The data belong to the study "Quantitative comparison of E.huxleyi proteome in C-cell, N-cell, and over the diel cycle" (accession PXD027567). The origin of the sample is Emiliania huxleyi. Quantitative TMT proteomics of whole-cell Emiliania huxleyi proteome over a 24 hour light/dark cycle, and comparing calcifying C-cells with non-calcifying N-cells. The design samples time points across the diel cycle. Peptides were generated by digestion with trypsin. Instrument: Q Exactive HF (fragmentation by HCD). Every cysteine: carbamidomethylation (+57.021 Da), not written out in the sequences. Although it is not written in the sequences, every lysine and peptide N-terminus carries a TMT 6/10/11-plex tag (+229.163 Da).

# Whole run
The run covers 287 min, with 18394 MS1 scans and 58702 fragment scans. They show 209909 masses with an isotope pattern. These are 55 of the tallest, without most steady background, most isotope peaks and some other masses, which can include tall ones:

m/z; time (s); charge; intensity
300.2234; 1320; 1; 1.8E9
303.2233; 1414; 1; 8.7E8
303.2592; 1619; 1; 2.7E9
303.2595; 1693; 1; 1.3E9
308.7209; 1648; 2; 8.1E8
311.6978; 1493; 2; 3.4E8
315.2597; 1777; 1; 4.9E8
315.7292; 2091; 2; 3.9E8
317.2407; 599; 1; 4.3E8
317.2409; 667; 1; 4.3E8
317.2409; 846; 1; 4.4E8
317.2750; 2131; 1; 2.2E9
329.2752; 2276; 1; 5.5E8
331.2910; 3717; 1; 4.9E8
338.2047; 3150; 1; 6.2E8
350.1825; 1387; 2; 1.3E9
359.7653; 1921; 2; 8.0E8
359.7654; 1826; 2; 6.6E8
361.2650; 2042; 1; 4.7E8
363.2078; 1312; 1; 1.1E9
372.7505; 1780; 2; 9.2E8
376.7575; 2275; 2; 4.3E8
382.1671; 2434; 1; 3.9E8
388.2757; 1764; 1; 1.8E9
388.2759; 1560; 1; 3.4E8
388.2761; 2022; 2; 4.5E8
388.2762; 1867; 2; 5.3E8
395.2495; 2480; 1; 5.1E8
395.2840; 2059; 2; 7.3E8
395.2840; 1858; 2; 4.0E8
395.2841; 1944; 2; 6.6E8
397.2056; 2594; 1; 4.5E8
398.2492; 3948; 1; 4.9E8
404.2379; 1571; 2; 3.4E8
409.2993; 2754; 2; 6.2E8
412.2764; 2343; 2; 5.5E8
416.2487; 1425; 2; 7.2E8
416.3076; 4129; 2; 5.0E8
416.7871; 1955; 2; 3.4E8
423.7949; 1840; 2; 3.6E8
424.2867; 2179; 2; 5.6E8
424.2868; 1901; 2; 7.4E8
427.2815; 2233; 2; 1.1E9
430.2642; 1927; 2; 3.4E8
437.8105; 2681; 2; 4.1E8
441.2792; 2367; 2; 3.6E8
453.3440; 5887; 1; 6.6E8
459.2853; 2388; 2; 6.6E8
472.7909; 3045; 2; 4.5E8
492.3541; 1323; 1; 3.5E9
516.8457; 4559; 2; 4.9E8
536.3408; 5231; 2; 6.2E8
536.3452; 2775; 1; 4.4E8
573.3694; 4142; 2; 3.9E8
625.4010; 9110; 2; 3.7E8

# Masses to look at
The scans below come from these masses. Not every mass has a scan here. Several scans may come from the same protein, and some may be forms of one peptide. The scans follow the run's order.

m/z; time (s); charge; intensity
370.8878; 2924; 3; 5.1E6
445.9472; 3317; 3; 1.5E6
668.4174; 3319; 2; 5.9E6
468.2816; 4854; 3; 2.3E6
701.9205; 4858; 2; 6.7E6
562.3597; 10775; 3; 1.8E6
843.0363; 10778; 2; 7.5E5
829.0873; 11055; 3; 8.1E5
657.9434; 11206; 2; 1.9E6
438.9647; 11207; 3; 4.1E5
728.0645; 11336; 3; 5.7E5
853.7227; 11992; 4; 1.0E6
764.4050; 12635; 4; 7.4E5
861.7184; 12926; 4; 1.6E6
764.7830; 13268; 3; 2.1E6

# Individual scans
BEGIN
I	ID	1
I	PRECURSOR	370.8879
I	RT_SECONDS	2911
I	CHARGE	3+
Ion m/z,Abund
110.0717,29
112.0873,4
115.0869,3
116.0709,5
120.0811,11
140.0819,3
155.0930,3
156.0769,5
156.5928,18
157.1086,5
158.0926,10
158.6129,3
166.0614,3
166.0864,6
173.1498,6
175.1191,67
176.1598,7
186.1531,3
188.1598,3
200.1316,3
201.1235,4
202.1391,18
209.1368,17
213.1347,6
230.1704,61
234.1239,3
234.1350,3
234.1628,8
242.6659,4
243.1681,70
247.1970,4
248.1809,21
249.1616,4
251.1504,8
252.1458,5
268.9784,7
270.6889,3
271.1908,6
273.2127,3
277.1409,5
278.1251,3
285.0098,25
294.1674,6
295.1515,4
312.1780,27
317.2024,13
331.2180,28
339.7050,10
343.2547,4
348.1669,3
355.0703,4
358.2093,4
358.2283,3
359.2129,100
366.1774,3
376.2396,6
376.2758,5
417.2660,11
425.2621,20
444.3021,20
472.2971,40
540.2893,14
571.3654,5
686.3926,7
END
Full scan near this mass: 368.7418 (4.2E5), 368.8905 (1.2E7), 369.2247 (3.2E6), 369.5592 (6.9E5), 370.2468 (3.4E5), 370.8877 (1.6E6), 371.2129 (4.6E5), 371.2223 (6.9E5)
Fragment ions:
y1: 175.12
y2: 312.18
y2++: 156.59
y3: 425.26
y3++: 213.13
y4: 540.29
b1: 359.21
b2: 472.30
b3: 571.37
b4: 686.39
y1-H2O: 157.11
y1-NH3: 158.09
y2-H2O: 294.17
y2-NH3: 295.15
a1: 331.22
a2: 444.30
internal LH: 251.15
internal DLH: 366.18
imm. H: 110.07
imm. R-NH3: 112.09
tag ion: 230.17
Interpretation: EIVDLHR, 0.99
Source protein: Uncharacterized protein (EHUX00137_LOCUS45233, A0A6T0GN10)

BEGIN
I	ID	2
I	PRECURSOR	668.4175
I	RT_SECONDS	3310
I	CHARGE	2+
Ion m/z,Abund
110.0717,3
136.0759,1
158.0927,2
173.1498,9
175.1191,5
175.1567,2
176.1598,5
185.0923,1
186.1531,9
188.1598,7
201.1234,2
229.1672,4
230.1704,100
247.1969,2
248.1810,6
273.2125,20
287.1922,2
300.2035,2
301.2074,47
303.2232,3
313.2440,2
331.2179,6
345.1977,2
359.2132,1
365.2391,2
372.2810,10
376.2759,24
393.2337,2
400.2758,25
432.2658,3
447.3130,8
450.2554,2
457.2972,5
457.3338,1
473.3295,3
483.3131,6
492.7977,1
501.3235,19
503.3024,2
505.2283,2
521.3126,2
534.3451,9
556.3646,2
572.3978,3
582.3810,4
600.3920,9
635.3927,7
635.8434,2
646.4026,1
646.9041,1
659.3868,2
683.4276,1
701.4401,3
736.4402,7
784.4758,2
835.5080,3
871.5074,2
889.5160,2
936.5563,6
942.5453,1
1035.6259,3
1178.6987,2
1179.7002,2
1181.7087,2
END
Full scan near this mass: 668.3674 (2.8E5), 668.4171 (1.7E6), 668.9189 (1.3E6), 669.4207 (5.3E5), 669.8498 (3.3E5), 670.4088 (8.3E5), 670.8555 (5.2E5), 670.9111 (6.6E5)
Fragment ions:
y1: 376.28
y2: 447.31
y3: 534.35
y4: 635.39
y5: 736.44
y6: 835.51
y7: 936.56
y8: 1035.63
b1: 301.21
b2: 400.28
b3: 501.32
b4: 600.39
b5: 701.44
b7: 889.52
b3-H2O: 483.31
b4-H2O: 582.38
b5-H2O: 683.43
b6-H2O: 784.48
b7-H2O: 871.51
b8-H2O: 942.55
a1: 273.21
a2: 372.28
a3: 473.33
a4: 572.40
internal VT: 201.12
tag ion: 230.17
Interpretation: AVTVTTSAK, 0.99
Source protein: Uncharacterized protein (EHUX00137_LOCUS45233, A0A6T0GN10)

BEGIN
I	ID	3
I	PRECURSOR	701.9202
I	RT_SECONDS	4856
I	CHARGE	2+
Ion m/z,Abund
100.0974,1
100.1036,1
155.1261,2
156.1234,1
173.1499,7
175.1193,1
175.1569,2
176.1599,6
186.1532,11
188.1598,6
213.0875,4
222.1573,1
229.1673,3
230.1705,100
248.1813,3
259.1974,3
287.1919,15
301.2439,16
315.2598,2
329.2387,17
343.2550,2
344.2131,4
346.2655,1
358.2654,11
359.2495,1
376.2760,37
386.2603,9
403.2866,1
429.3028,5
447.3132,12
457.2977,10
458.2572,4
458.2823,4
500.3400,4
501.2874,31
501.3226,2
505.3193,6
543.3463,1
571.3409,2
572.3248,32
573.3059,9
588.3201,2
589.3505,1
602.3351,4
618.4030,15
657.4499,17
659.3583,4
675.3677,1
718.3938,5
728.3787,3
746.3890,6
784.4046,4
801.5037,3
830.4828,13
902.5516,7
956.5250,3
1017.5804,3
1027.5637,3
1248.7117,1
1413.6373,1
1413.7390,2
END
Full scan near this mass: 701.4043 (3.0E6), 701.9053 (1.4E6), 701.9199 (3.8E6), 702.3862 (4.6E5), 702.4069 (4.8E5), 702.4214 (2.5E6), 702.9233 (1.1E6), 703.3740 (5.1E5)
Fragment ions:
y1: 376.28
y2: 447.31
y4: 657.45
y6: 801.50
y7: 902.55
y8: 1017.58
b1: 287.19
b2: 386.26
b3: 501.29
b4: 602.34
b5: 659.36
b6: 746.39
b8: 956.53
b9: 1027.56
y1-NH3: 359.25
y2-H2O: 429.30
b6-H2O: 728.38
a1: 259.20
a2: 358.27
a6: 718.39
tag ion: 230.17
Interpretation: GVDTGSPLAK, 0.99
Source protein: a variant or close relative of Uncharacterized protein (EHUX00137_LOCUS45233, A0A6T0GN10)
Probably co-isolated: VQDPDLEK, 2+, precursor 701.40. Ions: b2 457.30, y2 505.32, b3 572.32, y3 618.40, b5 784.40, y5 830.48

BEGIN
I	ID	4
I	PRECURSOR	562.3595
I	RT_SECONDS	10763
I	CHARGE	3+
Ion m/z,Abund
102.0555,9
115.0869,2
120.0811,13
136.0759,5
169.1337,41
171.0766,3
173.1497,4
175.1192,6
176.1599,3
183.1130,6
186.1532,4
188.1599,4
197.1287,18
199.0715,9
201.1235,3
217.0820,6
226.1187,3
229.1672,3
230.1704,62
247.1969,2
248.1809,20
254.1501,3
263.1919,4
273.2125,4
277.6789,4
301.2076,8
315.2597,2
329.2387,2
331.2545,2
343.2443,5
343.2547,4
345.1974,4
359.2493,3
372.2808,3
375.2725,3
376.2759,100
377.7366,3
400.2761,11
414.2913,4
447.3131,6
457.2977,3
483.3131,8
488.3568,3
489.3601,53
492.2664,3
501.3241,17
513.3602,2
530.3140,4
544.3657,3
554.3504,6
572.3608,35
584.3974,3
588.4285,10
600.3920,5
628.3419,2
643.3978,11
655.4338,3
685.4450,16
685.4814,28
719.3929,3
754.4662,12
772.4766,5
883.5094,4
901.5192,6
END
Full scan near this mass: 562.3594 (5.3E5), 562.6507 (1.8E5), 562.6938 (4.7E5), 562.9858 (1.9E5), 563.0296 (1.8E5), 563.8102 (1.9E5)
Fragment ions:
y1: 376.28
y2: 489.36
y3: 588.43
y4: 685.48
y4++: 343.24
y6++: 457.30
y10++: 643.40
b1: 301.21
b2: 400.28
b3: 501.32
b4: 572.36
b5: 685.45
b6: 772.48
b7: 901.52
y1-NH3: 359.25
b3-H2O: 483.31
b4-H2O: 554.35
b6-H2O: 754.47
b7-H2O: 883.51
a1: 273.21
a2: 372.28
a4: 544.37
internal VP-CO: 169.13
internal VT-H2O: 183.11
internal VP: 197.13
internal SE-H2O: 199.07
internal VT: 201.12
internal SE: 217.08
imm. E: 102.06
tag ion: 230.17
Interpretation: AVTALSEVPVIK, 0.99
Source protein: Uncharacterized protein (EHUX00137_LOCUS45233, A0A6T0GN10)

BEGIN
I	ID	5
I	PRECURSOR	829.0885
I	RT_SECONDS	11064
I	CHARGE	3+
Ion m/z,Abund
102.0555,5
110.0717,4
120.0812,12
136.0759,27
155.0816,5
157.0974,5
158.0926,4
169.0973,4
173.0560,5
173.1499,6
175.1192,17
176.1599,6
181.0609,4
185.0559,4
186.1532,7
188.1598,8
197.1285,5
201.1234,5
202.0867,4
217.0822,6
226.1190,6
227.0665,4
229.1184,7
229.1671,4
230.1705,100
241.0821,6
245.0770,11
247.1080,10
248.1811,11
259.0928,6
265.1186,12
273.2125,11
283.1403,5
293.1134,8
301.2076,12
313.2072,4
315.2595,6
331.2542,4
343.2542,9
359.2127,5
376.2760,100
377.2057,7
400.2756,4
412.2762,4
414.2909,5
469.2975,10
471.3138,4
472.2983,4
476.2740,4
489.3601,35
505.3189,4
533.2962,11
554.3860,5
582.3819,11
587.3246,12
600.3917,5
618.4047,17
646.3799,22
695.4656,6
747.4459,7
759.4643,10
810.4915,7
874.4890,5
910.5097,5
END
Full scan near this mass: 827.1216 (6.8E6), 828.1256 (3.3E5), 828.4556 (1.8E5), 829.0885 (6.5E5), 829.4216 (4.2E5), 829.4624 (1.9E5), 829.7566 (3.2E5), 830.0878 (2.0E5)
Fragment ions:
y1: 376.28
y2: 489.36
y3: 618.40
y4: 747.45
y5: 910.51
b1: 377.21
b2: 476.27
b3: 533.30
b4: 646.38
b5: 759.46
b6: 874.49
y3-H2O: 600.39
b2-CH4SO: 412.28
b3-CH4SO: 469.30
b4-CH4SO: 582.38
b5-CH4SO: 695.47
b6-CH4SO: 810.49
imm. E: 102.06
imm. Y: 136.08
tag ion: 230.17
Interpretation: M[Oxidation]VGLLDEDGDGVEYEELK, 0.99
Source protein: Uncharacterized protein (EHUX00137_LOCUS45233, A0A6T0GN10)

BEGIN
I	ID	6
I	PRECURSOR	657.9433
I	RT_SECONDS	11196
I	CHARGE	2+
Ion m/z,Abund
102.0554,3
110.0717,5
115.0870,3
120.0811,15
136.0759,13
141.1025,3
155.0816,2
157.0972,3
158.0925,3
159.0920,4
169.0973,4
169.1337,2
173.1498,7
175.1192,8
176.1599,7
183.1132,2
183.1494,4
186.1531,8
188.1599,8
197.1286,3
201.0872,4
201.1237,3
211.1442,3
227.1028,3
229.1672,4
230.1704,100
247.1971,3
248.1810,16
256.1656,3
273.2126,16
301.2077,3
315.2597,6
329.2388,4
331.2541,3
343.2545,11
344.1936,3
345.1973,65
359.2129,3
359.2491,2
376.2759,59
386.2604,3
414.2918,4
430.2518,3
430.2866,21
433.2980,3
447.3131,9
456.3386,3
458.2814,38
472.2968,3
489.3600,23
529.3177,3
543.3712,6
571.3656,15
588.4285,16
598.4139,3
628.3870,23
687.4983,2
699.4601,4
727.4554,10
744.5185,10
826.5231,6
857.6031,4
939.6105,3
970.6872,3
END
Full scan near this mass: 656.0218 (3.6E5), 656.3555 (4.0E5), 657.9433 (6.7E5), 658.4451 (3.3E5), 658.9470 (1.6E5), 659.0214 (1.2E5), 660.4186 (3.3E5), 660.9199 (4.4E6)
Fragment ions:
y1: 376.28
y2: 489.36
y3: 588.43
y4: 687.50
y5: 744.52
y6: 857.60
y7: 970.69
b1: 345.20
b2: 458.28
b3: 571.37
b4: 628.39
b5: 727.46
b6: 826.52
b7: 939.61
y1-NH3: 359.25
a2: 430.29
a3: 543.37
a5: 699.46
internal GV: 157.10
internal GVV: 256.17
tag ion: 230.17
Interpretation: DLIGVVLK, 0.99
Source protein: Uncharacterized protein (EHUX00137_LOCUS45233, A0A6T0GN10)

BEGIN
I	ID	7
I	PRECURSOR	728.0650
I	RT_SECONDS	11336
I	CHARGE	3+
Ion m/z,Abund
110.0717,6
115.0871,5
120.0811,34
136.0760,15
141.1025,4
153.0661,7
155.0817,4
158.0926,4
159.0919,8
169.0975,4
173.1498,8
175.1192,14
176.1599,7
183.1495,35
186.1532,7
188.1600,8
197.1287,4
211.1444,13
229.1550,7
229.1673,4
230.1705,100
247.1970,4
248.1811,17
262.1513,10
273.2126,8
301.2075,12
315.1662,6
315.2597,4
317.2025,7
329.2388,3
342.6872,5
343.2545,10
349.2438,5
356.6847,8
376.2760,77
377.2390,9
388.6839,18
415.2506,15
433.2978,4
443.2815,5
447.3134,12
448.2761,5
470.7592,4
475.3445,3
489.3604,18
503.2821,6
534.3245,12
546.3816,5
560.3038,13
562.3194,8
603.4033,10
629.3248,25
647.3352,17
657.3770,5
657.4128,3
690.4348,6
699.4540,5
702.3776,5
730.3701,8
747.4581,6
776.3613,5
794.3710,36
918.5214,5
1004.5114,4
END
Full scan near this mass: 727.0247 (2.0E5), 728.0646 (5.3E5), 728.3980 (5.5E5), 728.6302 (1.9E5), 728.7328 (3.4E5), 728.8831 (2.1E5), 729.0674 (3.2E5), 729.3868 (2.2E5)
Fragment ions:
y1: 376.28
y2: 489.36
y3: 603.40
y4: 690.43
y5: 747.46
y7: 918.52
b1: 317.20
b2: 503.28
b3: 560.30
b4: 647.34
b5: 794.37
b7: 1004.51
b4-H2O: 629.32
b5-CH4SO: 730.37
b5-H2O: 776.36
internal SNL: 315.17
imm. F: 120.08
imm. W: 159.09
tag ion: 230.17
Interpretation: SWGSM[Oxidation]PLLFGNGSNLK, 0.99
Source protein: Uncharacterized protein (EHUX00137_LOCUS45233, A0A6T0GN10)

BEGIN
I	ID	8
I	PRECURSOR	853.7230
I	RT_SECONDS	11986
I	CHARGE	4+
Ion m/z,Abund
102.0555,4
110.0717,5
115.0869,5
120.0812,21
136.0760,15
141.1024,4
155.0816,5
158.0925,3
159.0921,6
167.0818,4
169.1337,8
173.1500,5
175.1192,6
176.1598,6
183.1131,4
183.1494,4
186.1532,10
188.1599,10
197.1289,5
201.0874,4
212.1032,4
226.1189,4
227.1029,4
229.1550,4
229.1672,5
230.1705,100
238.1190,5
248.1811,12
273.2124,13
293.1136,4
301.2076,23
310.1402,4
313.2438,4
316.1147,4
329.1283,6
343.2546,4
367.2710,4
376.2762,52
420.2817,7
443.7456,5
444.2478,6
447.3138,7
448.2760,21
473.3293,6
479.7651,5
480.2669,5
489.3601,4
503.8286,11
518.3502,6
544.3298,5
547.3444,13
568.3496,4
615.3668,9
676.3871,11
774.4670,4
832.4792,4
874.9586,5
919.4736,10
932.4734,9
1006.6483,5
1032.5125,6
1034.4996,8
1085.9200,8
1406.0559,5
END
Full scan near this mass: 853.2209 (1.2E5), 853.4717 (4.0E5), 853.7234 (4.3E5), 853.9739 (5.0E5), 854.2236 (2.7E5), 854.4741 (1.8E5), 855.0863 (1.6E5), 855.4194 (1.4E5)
Fragment ions:
y1: 376.28
y2++: 367.27
y4: 1006.65
y4++: 503.83
y5++: 568.35
y9++: 774.47
b1: 301.21
b2: 448.28
b3: 547.34
b4: 676.39
b6: 919.47
b7: 1034.50
b11++: 874.96
b12++: 932.47
b14++: 1032.51
a1: 273.21
a2: 420.28
internal DAE: 316.11
imm. E: 102.06
imm. F: 120.08
tag ion: 230.17
Interpretation: AFVEQDDELKDDAEVLECLKK selected as M+1, 0.99
Source protein: Uncharacterized protein (EHUX00137_LOCUS45233, A0A6T0GN10)

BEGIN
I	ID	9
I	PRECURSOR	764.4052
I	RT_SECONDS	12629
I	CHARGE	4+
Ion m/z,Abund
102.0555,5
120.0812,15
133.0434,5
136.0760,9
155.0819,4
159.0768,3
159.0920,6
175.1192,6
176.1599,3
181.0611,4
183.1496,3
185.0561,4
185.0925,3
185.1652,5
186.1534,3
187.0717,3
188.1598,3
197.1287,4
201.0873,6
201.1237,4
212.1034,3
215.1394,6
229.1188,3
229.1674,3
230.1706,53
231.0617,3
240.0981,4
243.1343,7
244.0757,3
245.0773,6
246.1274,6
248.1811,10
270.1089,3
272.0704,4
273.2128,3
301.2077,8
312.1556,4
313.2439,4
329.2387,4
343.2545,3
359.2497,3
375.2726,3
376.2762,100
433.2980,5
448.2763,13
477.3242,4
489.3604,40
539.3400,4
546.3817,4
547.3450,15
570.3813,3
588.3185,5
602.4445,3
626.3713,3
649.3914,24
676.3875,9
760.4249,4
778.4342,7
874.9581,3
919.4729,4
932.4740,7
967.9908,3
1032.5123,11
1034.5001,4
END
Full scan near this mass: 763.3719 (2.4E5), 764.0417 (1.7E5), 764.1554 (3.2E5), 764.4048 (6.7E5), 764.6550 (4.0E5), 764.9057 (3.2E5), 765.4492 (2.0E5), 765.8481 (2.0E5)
Fragment ions:
y1: 376.28
y2: 489.36
y3: 649.39
y4: 778.43
b1: 301.21
b2: 448.28
b3: 547.35
b4: 676.39
b6: 919.47
b7: 1034.50
b11++: 874.96
b12++: 932.47
b13++: 967.99
b14++: 1032.51
y1-NH3: 359.25
y4-H2O: 760.42
a1: 273.21
internal DA-CO: 159.08
internal DA: 187.07
internal AE: 201.09
internal VE-CO: 201.12
internal EL-CO: 215.14
internal VE: 229.12
internal DD: 231.06
internal EL: 243.13
internal DE: 245.08
internal KDD: 588.32
imm. E: 102.06
imm. F: 120.08
imm. C(cam): 133.04
tag ion: 230.17
Interpretation: AFVEQDDELKDDAEVLECLK selected as M+1, 0.99
Source protein: Uncharacterized protein (EHUX00137_LOCUS45233, A0A6T0GN10)

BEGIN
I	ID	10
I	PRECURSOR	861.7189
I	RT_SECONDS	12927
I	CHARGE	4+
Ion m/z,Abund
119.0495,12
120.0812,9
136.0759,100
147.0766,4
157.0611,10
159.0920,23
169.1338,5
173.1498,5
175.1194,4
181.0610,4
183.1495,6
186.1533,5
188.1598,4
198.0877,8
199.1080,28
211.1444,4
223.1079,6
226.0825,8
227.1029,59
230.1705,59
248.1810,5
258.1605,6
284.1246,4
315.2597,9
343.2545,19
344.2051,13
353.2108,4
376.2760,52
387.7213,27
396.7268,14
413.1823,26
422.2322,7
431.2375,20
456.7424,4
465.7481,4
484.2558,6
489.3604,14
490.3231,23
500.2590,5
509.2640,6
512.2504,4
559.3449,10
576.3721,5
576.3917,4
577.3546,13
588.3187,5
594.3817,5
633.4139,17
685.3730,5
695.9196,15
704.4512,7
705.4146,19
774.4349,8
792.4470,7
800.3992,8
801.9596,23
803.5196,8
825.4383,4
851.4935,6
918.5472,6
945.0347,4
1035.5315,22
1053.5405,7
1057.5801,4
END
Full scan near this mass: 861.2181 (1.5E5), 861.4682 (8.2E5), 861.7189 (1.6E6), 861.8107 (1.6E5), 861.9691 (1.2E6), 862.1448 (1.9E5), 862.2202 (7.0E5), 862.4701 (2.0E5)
Fragment ions:
y1: 376.28
y2: 489.36
y3: 576.39
y4: 633.41
y5: 704.45
y6: 803.52
y7: 918.55
y9++: 695.92
y11++: 801.96
y12++: 851.49
y15++: 1057.58
b1: 343.25
b2: 490.32
b3: 577.35
b4: 705.41
b5: 792.45
b8: 1053.54
b3-H2O: 559.34
b5-H2O: 774.43
b8-H2O: 1035.53
a1: 315.26
internal IP-CO: 183.15
internal PE-CO: 199.11
internal IP: 211.14
internal PE: 227.10
internal PEW: 413.18
internal PEWV: 512.25
internal DKD: 588.32
internal PDKD: 685.37
internal PDKDD: 800.40
imm. F: 120.08
imm. Y: 136.08
imm. W: 159.09
tag ion: 230.17
Interpretation: IFSQSSSSYIPEWVPDKDDVAGSLK selected as M+1, 0.99
Source protein: Uncharacterized protein (EHUX00137_LOCUS45233, A0A6T0GN10)

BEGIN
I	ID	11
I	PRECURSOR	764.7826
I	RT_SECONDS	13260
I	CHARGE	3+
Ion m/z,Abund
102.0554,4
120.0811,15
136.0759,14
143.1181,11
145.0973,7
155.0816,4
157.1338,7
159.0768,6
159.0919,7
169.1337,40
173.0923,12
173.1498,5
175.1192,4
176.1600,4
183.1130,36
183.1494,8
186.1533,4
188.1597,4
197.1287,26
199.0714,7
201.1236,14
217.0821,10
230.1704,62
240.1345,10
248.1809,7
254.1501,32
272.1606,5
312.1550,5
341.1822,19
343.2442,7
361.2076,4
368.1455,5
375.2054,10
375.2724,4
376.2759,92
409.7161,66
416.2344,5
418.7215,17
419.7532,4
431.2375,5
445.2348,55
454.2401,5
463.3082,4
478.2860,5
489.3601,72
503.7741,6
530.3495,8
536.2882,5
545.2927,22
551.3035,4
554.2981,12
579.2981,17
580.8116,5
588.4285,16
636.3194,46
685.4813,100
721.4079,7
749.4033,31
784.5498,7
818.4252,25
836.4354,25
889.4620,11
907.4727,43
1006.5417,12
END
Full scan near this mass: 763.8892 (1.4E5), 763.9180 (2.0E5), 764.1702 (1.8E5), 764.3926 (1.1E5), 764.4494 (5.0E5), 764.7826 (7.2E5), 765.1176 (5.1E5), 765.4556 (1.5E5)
Fragment ions:
y1: 376.28
y2: 489.36
y3: 588.43
y4: 685.48
y4++: 343.24
y5: 784.55
b2: 416.23
b3: 579.30
b4: 636.32
b5: 749.40
b6: 836.44
b7: 907.47
b8: 1006.54
b6-H2O: 818.43
b7-H2O: 889.46
a3: 551.30
a5: 721.41
internal TA-CO: 145.10
internal TA-H2O: 155.08
internal SA: 159.08
internal VP-CO: 169.13
internal TA: 173.09
internal IS-H2O: 183.11
internal VP: 197.13
internal SE-H2O: 199.07
internal IS: 201.12
internal SE: 217.08
internal ISA-H2O: 254.15
internal ISA: 272.16
imm. E: 102.06
imm. Y: 136.08
tag ion: 230.17
Interpretation: EGYGISAVTALSEVPVIK selected as M+1, 0.99
Source protein: Uncharacterized protein (EHUX00137_LOCUS45233, A0A6T0GN10)

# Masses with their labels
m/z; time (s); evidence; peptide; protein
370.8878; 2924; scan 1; EIVDLHR; Uncharacterized protein (A0A6T0GN10)
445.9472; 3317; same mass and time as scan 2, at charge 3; AVTVTTSAK; Uncharacterized protein (A0A6T0GN10)
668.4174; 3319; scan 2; AVTVTTSAK; Uncharacterized protein (A0A6T0GN10)
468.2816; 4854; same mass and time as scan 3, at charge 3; GVDTGSPLAK; a variant or close relative of Uncharacterized protein (A0A6T0GN10)
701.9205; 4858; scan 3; GVDTGSPLAK; a variant or close relative of Uncharacterized protein (A0A6T0GN10)
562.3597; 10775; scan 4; AVTALSEVPVIK; Uncharacterized protein (A0A6T0GN10)
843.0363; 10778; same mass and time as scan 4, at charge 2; AVTALSEVPVIK; Uncharacterized protein (A0A6T0GN10)
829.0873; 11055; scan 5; M[Oxidation]VGLLDEDGDGVEYEELK; Uncharacterized protein (A0A6T0GN10)
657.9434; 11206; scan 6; DLIGVVLK; Uncharacterized protein (A0A6T0GN10)
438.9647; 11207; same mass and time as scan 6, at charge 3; DLIGVVLK; Uncharacterized protein (A0A6T0GN10)
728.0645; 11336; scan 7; SWGSM[Oxidation]PLLFGNGSNLK; Uncharacterized protein (A0A6T0GN10)
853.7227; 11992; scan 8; AFVEQDDELKDDAEVLECLKK selected as M+1; Uncharacterized protein (A0A6T0GN10)
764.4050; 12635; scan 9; AFVEQDDELKDDAEVLECLK selected as M+1; Uncharacterized protein (A0A6T0GN10)
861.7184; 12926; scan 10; IFSQSSSSYIPEWVPDKDDVAGSLK selected as M+1; Uncharacterized protein (A0A6T0GN10)
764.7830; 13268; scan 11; EGYGISAVTALSEVPVIK selected as M+1; Uncharacterized protein (A0A6T0GN10)

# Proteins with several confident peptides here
- Scans 1, 2, 3, 4, 5, 6, 7, 8, 9, 10 and 11: 11 peptides of Uncharacterized protein (EHUX00137_LOCUS45233, A0A6T0GN10) or of its close relatives.